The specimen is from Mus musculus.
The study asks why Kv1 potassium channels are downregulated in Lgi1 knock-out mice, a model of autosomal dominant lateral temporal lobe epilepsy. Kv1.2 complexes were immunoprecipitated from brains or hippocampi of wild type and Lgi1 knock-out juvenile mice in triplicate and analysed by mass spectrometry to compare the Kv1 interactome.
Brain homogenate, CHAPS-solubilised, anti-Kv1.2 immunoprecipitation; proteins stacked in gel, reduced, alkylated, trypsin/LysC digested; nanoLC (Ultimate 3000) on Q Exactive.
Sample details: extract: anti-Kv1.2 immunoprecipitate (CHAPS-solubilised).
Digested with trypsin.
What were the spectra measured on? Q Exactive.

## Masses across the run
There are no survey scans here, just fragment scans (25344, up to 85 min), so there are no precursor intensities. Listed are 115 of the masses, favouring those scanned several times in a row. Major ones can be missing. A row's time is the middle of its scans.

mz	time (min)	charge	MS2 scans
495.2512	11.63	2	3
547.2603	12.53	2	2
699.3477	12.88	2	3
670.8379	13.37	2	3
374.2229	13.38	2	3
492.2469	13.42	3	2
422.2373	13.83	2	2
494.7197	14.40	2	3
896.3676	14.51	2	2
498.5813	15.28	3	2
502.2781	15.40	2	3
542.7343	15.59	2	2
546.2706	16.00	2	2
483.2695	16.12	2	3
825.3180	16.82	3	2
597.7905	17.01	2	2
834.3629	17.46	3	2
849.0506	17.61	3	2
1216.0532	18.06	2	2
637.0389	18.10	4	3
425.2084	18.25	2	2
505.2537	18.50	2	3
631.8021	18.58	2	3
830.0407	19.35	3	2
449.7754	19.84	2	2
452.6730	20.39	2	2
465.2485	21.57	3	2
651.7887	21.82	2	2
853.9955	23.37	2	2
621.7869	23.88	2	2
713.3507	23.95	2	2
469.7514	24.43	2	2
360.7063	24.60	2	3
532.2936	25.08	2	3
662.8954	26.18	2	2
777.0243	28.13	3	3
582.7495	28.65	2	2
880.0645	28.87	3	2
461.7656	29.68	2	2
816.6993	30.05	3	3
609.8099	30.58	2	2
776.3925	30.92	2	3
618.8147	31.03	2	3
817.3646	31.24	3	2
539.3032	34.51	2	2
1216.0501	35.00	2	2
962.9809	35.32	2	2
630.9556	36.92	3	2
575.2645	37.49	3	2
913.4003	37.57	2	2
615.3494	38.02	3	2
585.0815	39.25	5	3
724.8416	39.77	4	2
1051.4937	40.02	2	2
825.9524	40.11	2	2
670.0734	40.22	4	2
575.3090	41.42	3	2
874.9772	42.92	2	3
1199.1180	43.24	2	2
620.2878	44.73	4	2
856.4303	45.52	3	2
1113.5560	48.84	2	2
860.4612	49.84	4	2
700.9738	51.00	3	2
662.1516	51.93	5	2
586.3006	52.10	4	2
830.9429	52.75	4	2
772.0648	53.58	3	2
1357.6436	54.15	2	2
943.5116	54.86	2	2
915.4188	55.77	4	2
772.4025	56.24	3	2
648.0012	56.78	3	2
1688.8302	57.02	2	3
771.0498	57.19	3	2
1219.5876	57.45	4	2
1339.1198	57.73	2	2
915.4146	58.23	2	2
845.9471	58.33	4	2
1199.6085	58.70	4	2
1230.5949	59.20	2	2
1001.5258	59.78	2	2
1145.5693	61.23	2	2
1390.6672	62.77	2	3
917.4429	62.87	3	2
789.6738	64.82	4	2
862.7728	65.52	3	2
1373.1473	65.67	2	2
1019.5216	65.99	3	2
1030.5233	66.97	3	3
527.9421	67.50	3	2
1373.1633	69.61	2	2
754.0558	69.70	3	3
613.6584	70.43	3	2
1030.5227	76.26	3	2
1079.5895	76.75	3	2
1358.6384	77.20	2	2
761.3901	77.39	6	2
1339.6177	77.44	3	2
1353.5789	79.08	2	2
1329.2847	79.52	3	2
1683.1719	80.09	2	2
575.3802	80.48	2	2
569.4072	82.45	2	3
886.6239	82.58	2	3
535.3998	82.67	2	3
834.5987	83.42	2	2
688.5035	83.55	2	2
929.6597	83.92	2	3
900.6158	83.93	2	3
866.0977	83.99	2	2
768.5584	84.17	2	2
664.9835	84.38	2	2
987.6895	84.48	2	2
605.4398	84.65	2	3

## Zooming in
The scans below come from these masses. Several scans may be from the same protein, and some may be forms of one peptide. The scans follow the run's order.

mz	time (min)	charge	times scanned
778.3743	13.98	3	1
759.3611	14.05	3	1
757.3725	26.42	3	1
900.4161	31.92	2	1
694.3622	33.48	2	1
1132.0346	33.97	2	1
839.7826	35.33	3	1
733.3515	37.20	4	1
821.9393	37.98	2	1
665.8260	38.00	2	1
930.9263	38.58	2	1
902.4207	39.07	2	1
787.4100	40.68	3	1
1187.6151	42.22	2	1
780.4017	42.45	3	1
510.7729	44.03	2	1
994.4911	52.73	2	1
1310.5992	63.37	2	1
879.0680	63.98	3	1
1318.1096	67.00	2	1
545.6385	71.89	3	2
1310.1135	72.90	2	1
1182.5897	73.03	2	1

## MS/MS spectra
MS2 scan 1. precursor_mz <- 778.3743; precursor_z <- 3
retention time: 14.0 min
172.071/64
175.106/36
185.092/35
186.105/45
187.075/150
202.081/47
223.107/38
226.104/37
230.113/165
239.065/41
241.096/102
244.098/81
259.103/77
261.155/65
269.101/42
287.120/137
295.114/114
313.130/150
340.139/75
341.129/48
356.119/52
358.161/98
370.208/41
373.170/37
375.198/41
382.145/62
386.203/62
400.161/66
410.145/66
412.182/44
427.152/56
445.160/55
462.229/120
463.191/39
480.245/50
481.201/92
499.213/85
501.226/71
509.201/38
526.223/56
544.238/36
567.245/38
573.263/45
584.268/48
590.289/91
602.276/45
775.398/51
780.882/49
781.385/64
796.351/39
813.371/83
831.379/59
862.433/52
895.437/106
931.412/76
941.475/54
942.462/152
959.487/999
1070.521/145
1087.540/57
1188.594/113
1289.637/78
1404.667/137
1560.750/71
Best hit: ADGNSVTQGVDTTQPSK[Carbamidomethyl]QSNNK
Match confidence: 90%
Assigned peaks: 261.155 = y2 | 375.198 = y3 | 462.229 = y4 | 590.289 = y5 | 775.398 = y6 | 862.433 = y7 | 959.487 = y8 | 480.245 = y8^2 | 1087.540 = y9 | 1188.594 = y10 | 1289.637 = y11 | 1404.667 = y12 | 1560.750 = y14 | 780.882 = y14^2 | 895.437 = y16^2 | 445.160 = b5 | 544.238 = b6 | 223.107 = y4-NH3^2 | 573.263 = y5-NH3 | 941.475 = y8-H2O | 942.462 = y8-NH3 | 1070.521 = y9-NH3 | 427.152 = b5-H2O | 526.223 = b6-H2O | 172.071 = internal GN | 185.092 = internal PS | 202.081 = internal NS | 230.113 = internal TQ | 259.103 = internal GNS | 370.208 = internal PSK[Carbamidomethyl] | 373.170 = internal GVDT | 386.203 = internal VTQG | 781.385 = y14^2 M+1

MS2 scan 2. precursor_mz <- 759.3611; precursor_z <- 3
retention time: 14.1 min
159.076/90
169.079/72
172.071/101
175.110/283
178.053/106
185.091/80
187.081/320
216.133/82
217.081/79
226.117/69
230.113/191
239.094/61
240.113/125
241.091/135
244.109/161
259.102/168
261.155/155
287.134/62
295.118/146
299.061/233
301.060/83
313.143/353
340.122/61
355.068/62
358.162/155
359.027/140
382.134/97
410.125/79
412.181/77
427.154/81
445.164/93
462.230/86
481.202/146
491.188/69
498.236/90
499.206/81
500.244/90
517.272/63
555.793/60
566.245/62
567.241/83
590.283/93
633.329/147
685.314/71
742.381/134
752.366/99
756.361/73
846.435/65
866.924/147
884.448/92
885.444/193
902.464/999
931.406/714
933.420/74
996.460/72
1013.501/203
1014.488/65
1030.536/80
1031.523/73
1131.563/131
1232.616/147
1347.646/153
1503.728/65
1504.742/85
Compared with scan 1, the neutral mass is about 57.04 Da lighter. Shared peaks include that scan's b5, y2, y4 and y5. Moved by the same mass: scan 1's y8 to 902.464, y10 to 1131.563, y11 to 1232.616, y12 to 1347.646, y14 to 1503.728.
Best hit: ADGNSVTQGVDTTQPSKQSNNK
Match confidence: 99%
Assigned peaks: 261.155 = y2 | 462.230 = y4 | 590.283 = y5 | 902.464 = y8 | 1030.536 = y9 | 1131.563 = y10 | 1232.616 = y11 | 1347.646 = y12 | 1503.728 = y14 | 752.366 = y14^2 | 866.924 = y16^2 | 445.164 = b5 | 287.134 = y5-NH3^2 | 884.448 = y8-H2O | 885.444 = y8-NH3 | 1013.501 = y9-NH3 | 340.122 = b4-H2O | 427.154 = b5-H2O | 159.076 = a2 | 241.091 = internal GNS-H2O | 259.102 = internal GNS | 1504.742 = y14 M+1

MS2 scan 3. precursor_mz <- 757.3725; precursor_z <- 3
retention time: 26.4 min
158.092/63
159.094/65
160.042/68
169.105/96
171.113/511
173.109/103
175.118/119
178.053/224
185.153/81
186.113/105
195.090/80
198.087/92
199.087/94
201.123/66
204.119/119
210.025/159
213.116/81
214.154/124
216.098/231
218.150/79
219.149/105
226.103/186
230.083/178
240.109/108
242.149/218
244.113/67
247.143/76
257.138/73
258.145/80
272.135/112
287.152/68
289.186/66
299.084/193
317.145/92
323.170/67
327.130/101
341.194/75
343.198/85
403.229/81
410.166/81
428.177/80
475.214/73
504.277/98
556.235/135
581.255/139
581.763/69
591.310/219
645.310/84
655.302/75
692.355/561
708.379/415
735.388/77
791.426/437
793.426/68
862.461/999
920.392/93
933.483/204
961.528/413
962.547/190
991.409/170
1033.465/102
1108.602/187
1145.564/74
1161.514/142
Best hit: AVATGKM[Oxidation]DENQFVAVTSTNAAK isolated at M+1
Match confidence: 90%
Protein: Dihydropyrimidinase-related protein 1 (Crmp1, P97427) (or a close relative)
Assigned peaks: 218.150 = y2 | 289.186 = y3 | 403.229 = y4 | 504.277 = y5 | 591.310 = y6 | 692.355 = y7 | 791.426 = y8 | 862.461 = y9 | 961.528 = y10 | 1108.602 = y11 | 171.113 = b2 | 242.149 = b3 | 343.198 = b4 | 1033.465 = b10 | 1161.514 = b11 | 201.123 = y2-NH3 | 287.152 = y6-H2O^2 | 214.154 = a3 | 198.087 = internal TN-H2O | 216.098 = internal TN | 219.149 = internal FV-CO | 247.143 = internal FV

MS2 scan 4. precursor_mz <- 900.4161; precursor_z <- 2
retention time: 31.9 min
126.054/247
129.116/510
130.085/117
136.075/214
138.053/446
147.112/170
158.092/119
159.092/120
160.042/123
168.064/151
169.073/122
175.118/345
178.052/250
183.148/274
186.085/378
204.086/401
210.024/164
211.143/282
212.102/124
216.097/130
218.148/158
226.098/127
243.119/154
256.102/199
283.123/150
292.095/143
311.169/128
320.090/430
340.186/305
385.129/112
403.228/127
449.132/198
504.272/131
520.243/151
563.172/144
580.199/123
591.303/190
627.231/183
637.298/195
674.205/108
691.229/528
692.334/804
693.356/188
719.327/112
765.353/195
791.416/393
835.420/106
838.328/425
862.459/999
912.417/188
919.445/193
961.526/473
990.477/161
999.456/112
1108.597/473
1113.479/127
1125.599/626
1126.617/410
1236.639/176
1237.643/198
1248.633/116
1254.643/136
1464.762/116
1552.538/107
Best hit: M[Oxidation]D[Carbamidomethyl]ENEFVAVTSTNAAK
Match confidence: 45%
Other contenders: [Carbamidomethyl]-M[Oxidation]DENEFVAVTSTNAAK, probability 30%
The doubt is over which residue is modified.
Protein: Dihydropyrimidinase-related protein 4 (Dpysl4, O35098), if the peptide is right
Assigned peaks for the leading candidate: 147.112 = y1 | 218.148 = y2 | 403.228 = y4 | 504.272 = y5 | 591.303 = y6 | 791.416 = y8 | 862.459 = y9 | 961.526 = y10 | 1108.597 = y11 | 1237.643 = y12 | 320.090 = b2 | 449.132 = b3 | 563.172 = b4 | 130.085 = y1-NH3 | 674.205 = b5-H2O | 292.095 = a2

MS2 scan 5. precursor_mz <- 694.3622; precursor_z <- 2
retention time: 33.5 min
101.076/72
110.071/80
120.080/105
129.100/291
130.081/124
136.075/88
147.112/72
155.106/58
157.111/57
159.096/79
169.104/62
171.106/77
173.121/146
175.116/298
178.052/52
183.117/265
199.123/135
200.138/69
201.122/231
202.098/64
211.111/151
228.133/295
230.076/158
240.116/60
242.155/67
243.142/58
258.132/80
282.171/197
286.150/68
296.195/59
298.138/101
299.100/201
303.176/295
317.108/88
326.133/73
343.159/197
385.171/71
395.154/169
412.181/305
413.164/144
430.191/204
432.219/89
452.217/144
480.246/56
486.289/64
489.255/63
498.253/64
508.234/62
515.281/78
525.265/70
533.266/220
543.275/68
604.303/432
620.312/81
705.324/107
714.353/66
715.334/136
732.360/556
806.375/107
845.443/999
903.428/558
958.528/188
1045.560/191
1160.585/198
Best hit: LNDSILQATEQR
Match confidence: 99%
Protein: Desmoplakin (Dsp, E9Q557)
Assigned peaks: 175.116 = y1 | 303.176 = y2 | 432.219 = y3 | 533.266 = y4 | 604.303 = y5 | 732.360 = y6 | 845.443 = y7 | 958.528 = y8 | 1045.560 = y9 | 1160.585 = y10 | 228.133 = b2 | 343.159 = b3 | 430.191 = b4 | 543.275 = b5 | 286.150 = y2-NH3 | 714.353 = y6-H2O | 715.334 = y6-NH3 | 326.133 = b3-NH3 | 412.181 = b4-H2O | 413.164 = b4-NH3 | 525.265 = b5-H2O | 200.138 = a2 | 515.281 = a5 | 201.122 = internal SI | 230.076 = internal ND | 299.100 = internal NDS-H2O | 317.108 = internal NDS

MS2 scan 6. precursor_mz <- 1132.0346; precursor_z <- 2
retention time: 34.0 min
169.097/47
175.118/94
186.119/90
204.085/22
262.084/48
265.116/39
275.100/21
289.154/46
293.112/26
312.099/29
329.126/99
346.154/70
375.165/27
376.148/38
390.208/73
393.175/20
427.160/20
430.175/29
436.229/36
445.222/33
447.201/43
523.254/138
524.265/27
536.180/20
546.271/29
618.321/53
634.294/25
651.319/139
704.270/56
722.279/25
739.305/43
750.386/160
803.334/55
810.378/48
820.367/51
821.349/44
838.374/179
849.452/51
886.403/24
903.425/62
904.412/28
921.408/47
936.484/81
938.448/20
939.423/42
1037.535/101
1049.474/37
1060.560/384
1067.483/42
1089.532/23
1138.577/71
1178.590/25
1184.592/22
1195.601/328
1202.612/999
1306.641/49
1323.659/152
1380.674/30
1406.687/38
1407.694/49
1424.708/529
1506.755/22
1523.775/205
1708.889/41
Best hit: EYTC[Carbamidomethyl]K[Carboxymethyl]VTQGTTSVVQSFNR
Match confidence: 75%
Assigned peaks: 175.118 = y1 | 436.229 = y3 | 651.319 = y5 | 750.386 = y6 | 849.452 = y7 | 936.484 = y8 | 1037.535 = y9 | 1138.577 = y10 | 1195.601 = y11 | 1323.659 = y12 | 1424.708 = y13 | 1523.775 = y14 | 293.112 = b2 | 634.294 = y5-NH3 | 1306.641 = y12-NH3 | 1406.687 = y13-H2O | 1506.755 = y14-NH3 | 275.100 = b2-H2O | 376.148 = b3-H2O | 536.180 = b4-H2O | 722.279 = b5-H2O | 821.349 = b6-H2O | 265.116 = a2 | 262.084 = internal TC[Carbamidomethyl] | 1407.694 = y13-H2O M+1

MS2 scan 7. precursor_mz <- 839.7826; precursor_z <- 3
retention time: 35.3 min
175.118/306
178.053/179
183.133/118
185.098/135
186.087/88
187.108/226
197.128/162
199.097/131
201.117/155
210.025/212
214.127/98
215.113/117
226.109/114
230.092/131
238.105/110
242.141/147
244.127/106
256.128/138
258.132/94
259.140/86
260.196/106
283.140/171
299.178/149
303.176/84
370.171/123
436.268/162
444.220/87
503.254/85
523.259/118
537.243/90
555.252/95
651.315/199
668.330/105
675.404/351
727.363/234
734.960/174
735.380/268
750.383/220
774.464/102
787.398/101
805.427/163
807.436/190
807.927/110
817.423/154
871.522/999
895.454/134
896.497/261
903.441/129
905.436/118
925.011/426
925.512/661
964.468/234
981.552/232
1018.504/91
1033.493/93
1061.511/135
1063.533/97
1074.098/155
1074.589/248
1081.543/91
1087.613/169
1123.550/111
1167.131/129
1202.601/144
Best hit: SPGQGQLGPLLGQPQPRPPPQGGPR isolated at M+1
Match confidence: 80%
Protein: Synapsin-3 (Syn3, Q8JZP2), if the peptide is right
Assigned peaks: 175.118 = y1 | 805.427 = y8 | 896.497 = y17^2 | 925.011 = y18^2 | 981.552 = y19^2 | 1074.098 = y21^2 | 370.171 = b4 | 555.252 = b6 | 668.330 = b7 | 185.098 = y4-NH3^2 | 537.243 = b6-H2O | 651.315 = b7-NH3 | 283.140 = internal PGQ | 925.512 = y18^2 M+1

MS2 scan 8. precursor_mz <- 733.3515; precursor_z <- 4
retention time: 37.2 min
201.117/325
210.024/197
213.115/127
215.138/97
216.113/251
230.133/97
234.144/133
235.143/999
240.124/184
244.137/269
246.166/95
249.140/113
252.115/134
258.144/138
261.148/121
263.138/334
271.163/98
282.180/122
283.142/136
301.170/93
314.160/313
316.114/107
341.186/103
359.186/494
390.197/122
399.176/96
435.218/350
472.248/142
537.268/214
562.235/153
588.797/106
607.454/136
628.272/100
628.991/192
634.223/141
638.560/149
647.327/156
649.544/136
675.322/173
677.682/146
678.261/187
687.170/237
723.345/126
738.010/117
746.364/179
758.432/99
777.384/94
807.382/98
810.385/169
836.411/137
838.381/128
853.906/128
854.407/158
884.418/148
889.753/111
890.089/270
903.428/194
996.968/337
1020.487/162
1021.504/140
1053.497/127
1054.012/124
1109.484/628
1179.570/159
Best hit: VYYFNHITNASQWERPSGGSTVGGSSK isolated at M+1
Match confidence: 65%
Other contenders: VYYFN[Deamidated]HITNASQWERPSGGSTVGGSSK, probability 20%
The extra dalton could be deamidation or an isotope peak.
Protein: Peptidyl-prolyl cis-trans isomerase NIMA-interacting 1 (Pin1, Q9QUR7)
Assigned peaks for the leading candidate: 234.144 = y2 | 435.218 = y5 | 390.197 = y9^2 | 836.411 = y10 | 1020.487 = y12 | 588.797 = y13^2 | 746.364 = y15^2 | 810.385 = y16^2 | 853.906 = y17^2 | 996.968 = y20^2 | 889.753 = y25^3 | 263.138 = b2 | 235.143 = a2 | 258.144 = internal TVG | 399.176 = internal FNH | 562.235 = internal YFNH | 854.407 = y17^2 M+1 | 890.089 = y25^3 M+1

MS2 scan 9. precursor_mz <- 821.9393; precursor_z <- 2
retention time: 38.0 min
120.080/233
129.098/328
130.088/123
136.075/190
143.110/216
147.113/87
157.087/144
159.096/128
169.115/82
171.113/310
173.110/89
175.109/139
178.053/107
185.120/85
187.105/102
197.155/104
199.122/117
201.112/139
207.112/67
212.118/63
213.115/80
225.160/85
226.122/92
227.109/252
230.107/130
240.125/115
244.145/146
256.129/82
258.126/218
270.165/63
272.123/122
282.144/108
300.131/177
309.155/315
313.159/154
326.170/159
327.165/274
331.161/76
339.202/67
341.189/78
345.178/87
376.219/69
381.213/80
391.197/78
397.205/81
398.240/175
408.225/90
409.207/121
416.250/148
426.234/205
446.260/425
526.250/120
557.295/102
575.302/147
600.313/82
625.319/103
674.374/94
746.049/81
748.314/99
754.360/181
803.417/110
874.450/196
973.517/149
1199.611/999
Best hit: GLSSVPEVAEVEPTTK
Match confidence: 90%
Protein: Microtubule-associated protein 2 (Map2, P20357)
Assigned peaks: 147.113 = y1 | 446.260 = y4 | 575.302 = y5 | 674.374 = y6 | 803.417 = y7 | 874.450 = y8 | 973.517 = y9 | 1199.611 = y11 | 600.313 = y11^2 | 171.113 = b2 | 345.178 = b4 | 130.088 = y1-NH3 | 557.295 = y5-H2O | 327.165 = b4-H2O | 426.234 = b5-H2O | 326.170 = internal VPE | 397.205 = internal PEVA | 526.250 = internal PEVAE | 625.319 = internal PEVAEV

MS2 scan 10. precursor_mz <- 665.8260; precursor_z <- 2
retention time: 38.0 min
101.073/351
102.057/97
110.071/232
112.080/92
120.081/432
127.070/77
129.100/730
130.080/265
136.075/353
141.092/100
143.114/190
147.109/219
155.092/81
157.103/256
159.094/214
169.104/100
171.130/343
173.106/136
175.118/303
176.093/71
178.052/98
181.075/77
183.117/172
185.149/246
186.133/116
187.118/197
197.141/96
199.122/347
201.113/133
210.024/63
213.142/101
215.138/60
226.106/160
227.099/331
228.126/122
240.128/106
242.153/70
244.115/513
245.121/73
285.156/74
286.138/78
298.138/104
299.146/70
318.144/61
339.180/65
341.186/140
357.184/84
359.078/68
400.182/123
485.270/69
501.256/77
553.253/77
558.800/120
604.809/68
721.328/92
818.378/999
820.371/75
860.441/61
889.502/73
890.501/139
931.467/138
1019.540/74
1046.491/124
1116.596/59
Best hit: unidentified

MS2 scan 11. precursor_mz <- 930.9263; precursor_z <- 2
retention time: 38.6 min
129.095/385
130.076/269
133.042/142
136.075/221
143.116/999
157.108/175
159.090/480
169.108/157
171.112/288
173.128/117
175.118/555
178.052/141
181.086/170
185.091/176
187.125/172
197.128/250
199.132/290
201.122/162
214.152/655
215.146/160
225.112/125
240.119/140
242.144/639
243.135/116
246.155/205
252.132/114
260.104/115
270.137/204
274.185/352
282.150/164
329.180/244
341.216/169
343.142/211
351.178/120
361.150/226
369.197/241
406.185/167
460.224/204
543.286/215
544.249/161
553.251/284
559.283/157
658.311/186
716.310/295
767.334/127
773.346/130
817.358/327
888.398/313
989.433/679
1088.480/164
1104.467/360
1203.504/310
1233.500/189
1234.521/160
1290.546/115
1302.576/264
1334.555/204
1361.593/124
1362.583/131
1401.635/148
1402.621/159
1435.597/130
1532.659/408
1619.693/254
Best hit: VTC[Carbamidomethyl]VVVDVSEDDPD[Carbamidomethyl]VR
Match confidence: 70%
Protein: a variant or close relative of Ighg protein (Ighg, Q8R3H6), if the peptide is right
Assigned peaks: 175.118 = y1 | 274.185 = y2 | 543.286 = y4 | 658.311 = y5 | 773.346 = y6 | 1088.480 = y9 | 1203.504 = y10 | 1302.576 = y11 | 1401.635 = y12 | 201.122 = b2 | 361.150 = b3 | 460.224 = b4 | 559.283 = b5 | 157.108 = y1-H2O | 343.142 = b3-H2O | 173.128 = a2 | 133.042 = imm(C(cam))

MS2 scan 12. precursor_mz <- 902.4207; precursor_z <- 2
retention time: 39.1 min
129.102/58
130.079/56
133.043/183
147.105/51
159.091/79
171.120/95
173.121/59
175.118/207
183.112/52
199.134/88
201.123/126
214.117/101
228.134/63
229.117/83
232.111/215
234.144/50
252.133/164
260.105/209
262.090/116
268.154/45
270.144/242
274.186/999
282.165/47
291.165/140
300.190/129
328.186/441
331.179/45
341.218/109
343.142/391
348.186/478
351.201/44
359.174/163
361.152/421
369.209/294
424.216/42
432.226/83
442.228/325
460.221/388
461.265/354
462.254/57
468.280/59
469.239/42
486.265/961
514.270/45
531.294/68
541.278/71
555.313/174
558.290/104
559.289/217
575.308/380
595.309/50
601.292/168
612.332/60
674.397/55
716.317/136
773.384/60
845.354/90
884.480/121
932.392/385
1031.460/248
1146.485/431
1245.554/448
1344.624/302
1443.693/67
Best hit: VTC[Carbamidomethyl]VVVDVSEDDPDVR
Match confidence: 99%
Protein: a variant or close relative of Ighg protein (Ighg, Q8R3H6)
Assigned peaks: 175.118 = y1 | 274.186 = y2 | 486.265 = y4 | 601.292 = y5 | 716.317 = y6 | 845.354 = y7 | 932.392 = y8 | 1031.460 = y9 | 1146.485 = y10 | 1245.554 = y11 | 1344.624 = y12 | 1443.693 = y13 | 201.123 = b2 | 361.152 = b3 | 460.221 = b4 | 559.289 = b5 | 773.384 = b7 | 469.239 = y4-NH3 | 183.112 = b2-H2O | 343.142 = b3-H2O | 541.278 = b5-H2O | 432.226 = a4 | 531.294 = a5 | 232.111 = internal C[Carbamidomethyl]V-CO | 260.105 = internal C[Carbamidomethyl]V | 359.174 = internal C[Carbamidomethyl]VV | 133.043 = imm(C(cam))

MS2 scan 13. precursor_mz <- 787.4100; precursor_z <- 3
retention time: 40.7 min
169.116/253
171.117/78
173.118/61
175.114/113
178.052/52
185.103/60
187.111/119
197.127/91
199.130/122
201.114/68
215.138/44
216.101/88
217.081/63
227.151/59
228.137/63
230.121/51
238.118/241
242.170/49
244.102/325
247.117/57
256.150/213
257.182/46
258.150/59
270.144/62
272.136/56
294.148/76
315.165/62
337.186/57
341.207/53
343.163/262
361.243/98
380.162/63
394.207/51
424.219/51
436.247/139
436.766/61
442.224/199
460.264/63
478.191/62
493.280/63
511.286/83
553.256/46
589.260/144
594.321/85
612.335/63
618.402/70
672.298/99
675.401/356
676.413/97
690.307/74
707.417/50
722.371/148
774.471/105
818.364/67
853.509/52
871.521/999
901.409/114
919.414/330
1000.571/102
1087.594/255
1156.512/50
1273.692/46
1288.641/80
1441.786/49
Best hit: [Carbamyl]-ADIVM[Oxidation]TQTPASVSEPVGGTVTIK
Match confidence: 80%
Assigned peaks: 361.243 = y3 | 675.401 = y7 | 774.471 = y8 | 871.521 = y9 | 1000.571 = y10 | 1087.594 = y11 | 1273.692 = y13 | 1441.786 = y15 | 343.163 = b3 | 442.224 = b4 | 589.260 = b5 | 690.307 = b6 | 818.364 = b7 | 919.414 = b8 | 853.509 = y9-H2O | 424.219 = b4-H2O | 672.298 = b6-H2O | 901.409 = b8-H2O | 1156.512 = b11-H2O | 315.165 = a3 | 197.127 = internal PV | 215.138 = internal TI | 217.081 = internal SE | 270.144 = internal TPA | 478.191 = internal M[Oxidation]TQT | 511.286 = internal PVGGTV

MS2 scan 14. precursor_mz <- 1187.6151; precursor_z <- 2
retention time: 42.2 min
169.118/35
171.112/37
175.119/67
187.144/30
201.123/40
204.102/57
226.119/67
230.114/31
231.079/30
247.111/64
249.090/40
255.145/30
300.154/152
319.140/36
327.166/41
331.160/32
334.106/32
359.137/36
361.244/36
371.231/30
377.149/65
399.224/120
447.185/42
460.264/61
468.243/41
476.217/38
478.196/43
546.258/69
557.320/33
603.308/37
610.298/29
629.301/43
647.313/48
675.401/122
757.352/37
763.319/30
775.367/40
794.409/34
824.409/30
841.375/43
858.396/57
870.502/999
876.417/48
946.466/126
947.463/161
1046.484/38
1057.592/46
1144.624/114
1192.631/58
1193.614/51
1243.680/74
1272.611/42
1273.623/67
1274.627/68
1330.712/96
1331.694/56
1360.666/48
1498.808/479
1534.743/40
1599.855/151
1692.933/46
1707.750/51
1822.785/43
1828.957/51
Best hit: ADIVM[Oxidation]TQTPASVSE[Carbamidomethyl]PVGGTVTIK
Match confidence: 70%
Assigned peaks: 361.244 = y3 | 675.401 = y7 | 1057.592 = y10 | 1144.624 = y11 | 1243.680 = y12 | 1330.712 = y13 | 1498.808 = y15 | 1599.855 = y16 | 1828.957 = y18 | 300.154 = b3 | 399.224 = b4 | 546.258 = b5 | 647.313 = b6 | 775.367 = b7 | 876.417 = b8 | 629.301 = b6-H2O | 757.352 = b7-H2O | 858.396 = b8-H2O | 371.231 = a4 | 327.166 = internal QTP | 331.160 = internal TQT | 359.137 = internal M[Oxidation]TQ-H2O | 377.149 = internal M[Oxidation]TQ | 476.217 = internal VM[Oxidation]TQ | 478.196 = internal M[Oxidation]TQT

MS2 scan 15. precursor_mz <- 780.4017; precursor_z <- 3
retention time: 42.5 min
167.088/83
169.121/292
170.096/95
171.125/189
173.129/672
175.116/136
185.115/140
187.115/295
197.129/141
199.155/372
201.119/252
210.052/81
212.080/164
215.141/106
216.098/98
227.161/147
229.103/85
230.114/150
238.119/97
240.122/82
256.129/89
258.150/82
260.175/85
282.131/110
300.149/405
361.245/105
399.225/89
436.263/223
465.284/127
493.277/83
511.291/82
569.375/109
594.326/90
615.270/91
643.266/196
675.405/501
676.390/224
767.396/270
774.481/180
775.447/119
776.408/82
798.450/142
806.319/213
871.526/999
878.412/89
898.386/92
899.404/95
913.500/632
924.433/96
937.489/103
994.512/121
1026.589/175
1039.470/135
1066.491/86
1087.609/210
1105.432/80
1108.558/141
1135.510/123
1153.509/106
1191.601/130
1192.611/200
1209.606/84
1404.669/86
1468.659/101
Best hit: ADIVM[Oxidation]TQTPASVSEPVGGTVTIK + a sodium ion in place of a proton (+21.982 Da) (site open)
Match confidence: 40%
Assigned peaks: 361.245 = y3 | 675.405 = y7 | 774.481 = y8 | 871.526 = y9 | 436.263 = y9^2 | 1087.609 = y11 | 898.386 = b8 | 1066.491 = b10 | 1153.509 = b11 | 1468.659 = b14 | 1135.510 = b11-H2O | 1404.669 = b14-CH4SO | 216.098 = internal GGT | 238.119 = internal PAS-H2O | 256.129 = internal PAS | 511.291 = internal PVGGTV

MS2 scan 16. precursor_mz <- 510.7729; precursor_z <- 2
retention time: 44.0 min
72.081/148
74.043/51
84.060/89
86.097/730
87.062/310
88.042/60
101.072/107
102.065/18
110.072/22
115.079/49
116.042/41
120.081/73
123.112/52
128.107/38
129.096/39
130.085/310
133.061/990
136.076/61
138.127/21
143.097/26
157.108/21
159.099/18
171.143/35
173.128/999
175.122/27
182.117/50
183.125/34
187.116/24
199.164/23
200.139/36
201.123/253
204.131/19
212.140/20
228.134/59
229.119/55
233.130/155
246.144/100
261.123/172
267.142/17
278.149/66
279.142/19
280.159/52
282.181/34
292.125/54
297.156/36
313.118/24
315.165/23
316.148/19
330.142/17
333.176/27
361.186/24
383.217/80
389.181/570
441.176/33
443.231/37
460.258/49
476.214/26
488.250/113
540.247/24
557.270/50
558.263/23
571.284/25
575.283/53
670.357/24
Best hit: not identified

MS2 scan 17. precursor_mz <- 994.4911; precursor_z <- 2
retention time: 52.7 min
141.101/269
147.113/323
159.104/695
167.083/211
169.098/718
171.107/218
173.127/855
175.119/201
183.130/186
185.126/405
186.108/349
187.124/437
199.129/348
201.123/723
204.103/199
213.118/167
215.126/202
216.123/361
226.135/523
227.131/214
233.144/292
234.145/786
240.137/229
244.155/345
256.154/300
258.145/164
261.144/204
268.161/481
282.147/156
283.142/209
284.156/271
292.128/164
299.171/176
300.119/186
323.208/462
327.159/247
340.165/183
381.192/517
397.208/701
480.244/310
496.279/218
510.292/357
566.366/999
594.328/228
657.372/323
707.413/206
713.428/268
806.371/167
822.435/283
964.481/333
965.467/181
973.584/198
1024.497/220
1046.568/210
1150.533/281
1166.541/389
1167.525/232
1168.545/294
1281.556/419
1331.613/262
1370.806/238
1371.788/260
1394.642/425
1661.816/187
Best hit: NTPPILDSD[Carbamidomethyl]GTYFLYSK
Match confidence: 25%
Other contenders: [Carbamidomethyl]-NTPPILDSDGTYFLYSK, probability 5%
The doubt is over which residue is modified.
Protein: Ig gamma-3 chain C region (P03987), if the peptide is right
Assigned peaks for the leading candidate: 147.113 = y1 | 234.145 = y2 | 397.208 = y3 | 510.292 = y4 | 1150.533 = y9 | 1168.545 = b11 | 1331.613 = b12

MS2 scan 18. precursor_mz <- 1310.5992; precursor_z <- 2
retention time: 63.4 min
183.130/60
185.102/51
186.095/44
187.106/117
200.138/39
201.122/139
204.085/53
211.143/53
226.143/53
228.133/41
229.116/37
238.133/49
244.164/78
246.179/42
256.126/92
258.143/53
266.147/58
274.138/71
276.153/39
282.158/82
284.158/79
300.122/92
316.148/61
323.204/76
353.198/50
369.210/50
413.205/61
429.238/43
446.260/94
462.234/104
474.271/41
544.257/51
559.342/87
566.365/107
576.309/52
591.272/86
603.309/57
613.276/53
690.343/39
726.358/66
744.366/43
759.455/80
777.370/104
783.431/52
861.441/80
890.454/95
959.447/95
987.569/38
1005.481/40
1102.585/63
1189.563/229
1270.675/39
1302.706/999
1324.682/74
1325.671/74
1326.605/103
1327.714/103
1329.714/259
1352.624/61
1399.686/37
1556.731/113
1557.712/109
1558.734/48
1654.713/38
Best hit: no confident match

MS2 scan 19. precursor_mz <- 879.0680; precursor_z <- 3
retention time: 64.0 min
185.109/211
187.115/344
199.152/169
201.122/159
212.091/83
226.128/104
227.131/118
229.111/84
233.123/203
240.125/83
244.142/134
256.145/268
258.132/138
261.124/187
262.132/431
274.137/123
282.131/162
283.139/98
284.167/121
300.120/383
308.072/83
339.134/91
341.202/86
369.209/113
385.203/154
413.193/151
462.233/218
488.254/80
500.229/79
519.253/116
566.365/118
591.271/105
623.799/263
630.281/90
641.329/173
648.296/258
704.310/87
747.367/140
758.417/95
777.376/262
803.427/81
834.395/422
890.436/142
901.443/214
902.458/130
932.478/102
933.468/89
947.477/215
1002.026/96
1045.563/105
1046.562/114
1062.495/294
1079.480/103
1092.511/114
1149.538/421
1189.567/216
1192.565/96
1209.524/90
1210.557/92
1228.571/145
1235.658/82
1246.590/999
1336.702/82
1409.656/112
Best hit: SVSLTC[Carbamidomethyl]M[Oxidation]INGFYPSDISVE[Carbamidomethyl]WEK
Match confidence: 55%
Other contenders: SVSLTC[Carbamidomethyl]M[Oxidation]INGFYPSDISVEWE[Carbamidomethyl]K, probability 20%
The doubt is over which residue is modified.
Assigned peaks for the leading candidate: 462.233 = y3 | 747.367 = y5 | 834.395 = y6 | 947.477 = y7 | 1062.495 = y8 | 1149.538 = y9 | 1246.590 = y10 | 623.799 = y10^2 | 1409.656 = y11 | 274.137 = b3 | 648.296 = b6 | 1079.480 = b10 | 1228.571 = y10-H2O | 369.209 = b4-H2O | 630.281 = b6-H2O | 1209.524 = b11-NH3 | 300.120 = internal PSD | 500.229 = internal PSDIS

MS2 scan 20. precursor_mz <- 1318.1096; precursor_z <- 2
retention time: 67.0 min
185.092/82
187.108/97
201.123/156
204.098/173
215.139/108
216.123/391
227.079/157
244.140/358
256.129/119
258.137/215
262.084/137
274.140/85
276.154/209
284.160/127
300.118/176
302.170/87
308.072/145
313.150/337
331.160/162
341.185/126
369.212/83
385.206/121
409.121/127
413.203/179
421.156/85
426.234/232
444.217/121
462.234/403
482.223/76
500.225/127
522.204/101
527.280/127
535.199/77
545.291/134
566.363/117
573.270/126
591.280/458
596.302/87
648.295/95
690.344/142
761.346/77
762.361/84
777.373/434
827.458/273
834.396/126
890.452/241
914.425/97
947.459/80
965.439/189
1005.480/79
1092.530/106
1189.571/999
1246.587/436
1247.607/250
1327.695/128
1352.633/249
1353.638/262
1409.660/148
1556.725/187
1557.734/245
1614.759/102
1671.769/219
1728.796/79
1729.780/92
Best hit: [Carbamidomethyl]-SVSLTC[Carbamidomethyl]M[Oxidation]INGFYPSDISVEWEK
Match confidence: 50%
Assigned peaks: 276.154 = y2 | 462.234 = y3 | 591.280 = y4 | 690.344 = y5 | 777.373 = y6 | 890.452 = y7 | 1005.480 = y8 | 1092.530 = y9 | 1189.571 = y10 | 1352.633 = y11 | 1556.725 = y13 | 331.160 = b3 | 545.291 = b5 | 965.439 = b8 | 444.217 = y3-H2O | 573.270 = y4-H2O | 313.150 = b3-H2O | 426.234 = b4-H2O | 527.280 = b5-H2O | 185.092 = internal PS | 187.108 = internal VS | 201.123 = internal SL | 215.139 = internal LT | 262.084 = internal TC[Carbamidomethyl] | 284.160 = internal SLT-H2O | 300.118 = internal PSD | 302.170 = internal SLT | 308.072 = internal C[Carbamidomethyl]M[Oxidation] | 409.121 = internal TC[Carbamidomethyl]M[Oxidation] | 413.203 = internal PSDI | 421.156 = internal C[Carbamidomethyl]M[Oxidation]I | 522.204 = internal LTC[Carbamidomethyl]M[Oxidation] | 535.199 = internal C[Carbamidomethyl]M[Oxidation]IN | 1353.638 = y11 M+1 | 1557.734 = y13 M+1

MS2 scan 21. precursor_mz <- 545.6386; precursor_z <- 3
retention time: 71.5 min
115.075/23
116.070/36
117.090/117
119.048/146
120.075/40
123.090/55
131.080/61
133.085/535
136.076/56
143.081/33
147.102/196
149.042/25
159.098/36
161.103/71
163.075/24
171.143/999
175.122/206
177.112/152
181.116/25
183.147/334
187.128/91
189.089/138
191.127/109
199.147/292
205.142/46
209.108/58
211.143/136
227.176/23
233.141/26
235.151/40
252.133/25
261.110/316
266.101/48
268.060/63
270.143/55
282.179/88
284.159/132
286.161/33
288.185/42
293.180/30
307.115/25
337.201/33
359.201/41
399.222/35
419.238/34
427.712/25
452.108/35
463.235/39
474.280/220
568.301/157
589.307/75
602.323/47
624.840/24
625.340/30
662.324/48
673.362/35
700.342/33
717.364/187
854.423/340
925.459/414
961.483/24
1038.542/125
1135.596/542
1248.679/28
Best hit: not identified

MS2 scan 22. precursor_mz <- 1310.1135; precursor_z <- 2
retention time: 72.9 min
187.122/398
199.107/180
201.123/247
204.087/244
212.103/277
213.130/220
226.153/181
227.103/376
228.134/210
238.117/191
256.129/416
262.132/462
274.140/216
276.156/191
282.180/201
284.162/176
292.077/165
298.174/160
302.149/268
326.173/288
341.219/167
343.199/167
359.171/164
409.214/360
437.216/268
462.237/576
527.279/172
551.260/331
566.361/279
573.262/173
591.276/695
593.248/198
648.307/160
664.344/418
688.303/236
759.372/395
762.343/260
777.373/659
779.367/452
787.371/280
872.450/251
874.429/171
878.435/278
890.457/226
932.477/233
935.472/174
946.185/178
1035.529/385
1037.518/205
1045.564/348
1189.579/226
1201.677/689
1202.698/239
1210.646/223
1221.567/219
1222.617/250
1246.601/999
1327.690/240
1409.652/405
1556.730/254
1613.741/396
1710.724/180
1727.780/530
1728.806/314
Best hit: SVSLTC[Carbamidomethyl]MINGFYPSD[Carbamidomethyl]ISVEWEK
Match confidence: 70%
Assigned peaks: 276.156 = y2 | 462.237 = y3 | 591.276 = y4 | 777.373 = y6 | 890.457 = y7 | 1246.601 = y10 | 1409.652 = y11 | 1556.730 = y12 | 1613.741 = y13 | 1727.780 = y14 | 274.140 = b3 | 648.307 = b6 | 573.262 = y4-H2O | 759.372 = y6-H2O | 872.450 = y7-H2O | 256.129 = b3-H2O | 874.429 = b8-H2O

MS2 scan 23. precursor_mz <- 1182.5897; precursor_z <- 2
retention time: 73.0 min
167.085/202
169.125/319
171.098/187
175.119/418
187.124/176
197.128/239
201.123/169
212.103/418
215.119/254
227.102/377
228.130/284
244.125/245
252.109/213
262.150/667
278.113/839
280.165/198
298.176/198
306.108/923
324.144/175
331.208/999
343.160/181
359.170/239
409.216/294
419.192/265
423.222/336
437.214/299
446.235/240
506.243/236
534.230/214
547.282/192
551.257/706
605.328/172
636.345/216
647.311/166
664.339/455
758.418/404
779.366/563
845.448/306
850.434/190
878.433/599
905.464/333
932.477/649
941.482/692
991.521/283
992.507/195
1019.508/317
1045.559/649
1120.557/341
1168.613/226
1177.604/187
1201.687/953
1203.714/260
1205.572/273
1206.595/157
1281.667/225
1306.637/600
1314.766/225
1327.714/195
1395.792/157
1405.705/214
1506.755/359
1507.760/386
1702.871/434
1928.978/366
Best hit: unknown

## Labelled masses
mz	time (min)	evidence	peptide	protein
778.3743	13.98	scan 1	ADGNSVTQGVDTTQPSK[Carbamidomethyl]QSNNK	-
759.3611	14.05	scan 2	ADGNSVTQGVDTTQPSKQSNNK	-
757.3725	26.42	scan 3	AVATGKM[Oxidation]DENQFVAVTSTNAAK isolated at M+1	Crmp1 (or a close relative)
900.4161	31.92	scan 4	M[Oxidation]D[Carbamidomethyl]ENEFVAVTSTNAAK (only a guess)	Dpysl4, if the peptide is right
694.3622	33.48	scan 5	LNDSILQATEQR	Dsp
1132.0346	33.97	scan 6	EYTC[Carbamidomethyl]K[Carboxymethyl]VTQGTTSVVQSFNR (uncertain)	-
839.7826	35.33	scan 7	SPGQGQLGPLLGQPQPRPPPQGGPR isolated at M+1 (uncertain)	Syn3, if the peptide is right
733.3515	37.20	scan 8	VYYFNHITNASQWERPSGGSTVGGSSK isolated at M+1 (uncertain)	Pin1
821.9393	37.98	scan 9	GLSSVPEVAEVEPTTK	Map2
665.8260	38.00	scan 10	unassigned	-
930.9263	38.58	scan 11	VTC[Carbamidomethyl]VVVDVSEDDPD[Carbamidomethyl]VR (uncertain)	a variant or close relative of Ighg, if the peptide is right
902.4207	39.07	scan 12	VTC[Carbamidomethyl]VVVDVSEDDPDVR	a variant or close relative of Ighg
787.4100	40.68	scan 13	[Carbamyl]-ADIVM[Oxidation]TQTPASVSEPVGGTVTIK (uncertain)	-
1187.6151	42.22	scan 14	ADIVM[Oxidation]TQTPASVSE[Carbamidomethyl]PVGGTVTIK (uncertain)	-
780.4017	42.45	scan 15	ADIVM[Oxidation]TQTPASVSEPVGGTVTIK plus a sodium ion in place of a proton (+21.982 Da), site not determined (only a guess)	-
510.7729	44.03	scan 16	unassigned	-
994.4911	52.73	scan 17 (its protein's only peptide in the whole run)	NTPPILDSD[Carbamidomethyl]GTYFLYSK (only a guess)	Ig gamma-3 chain C region (P03987), if the peptide is right (rests on one peptide)
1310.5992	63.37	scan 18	unassigned	-
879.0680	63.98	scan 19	SVSLTC[Carbamidomethyl]M[Oxidation]INGFYPSDISVE[Carbamidomethyl]WEK (uncertain)	-
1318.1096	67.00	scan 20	[Carbamidomethyl]-SVSLTC[Carbamidomethyl]M[Oxidation]INGFYPSDISVEWEK (only a guess)	-
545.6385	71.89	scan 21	unassigned	-
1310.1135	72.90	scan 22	SVSLTC[Carbamidomethyl]MINGFYPSD[Carbamidomethyl]ISVEWEK (uncertain)	-
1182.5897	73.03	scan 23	unassigned	-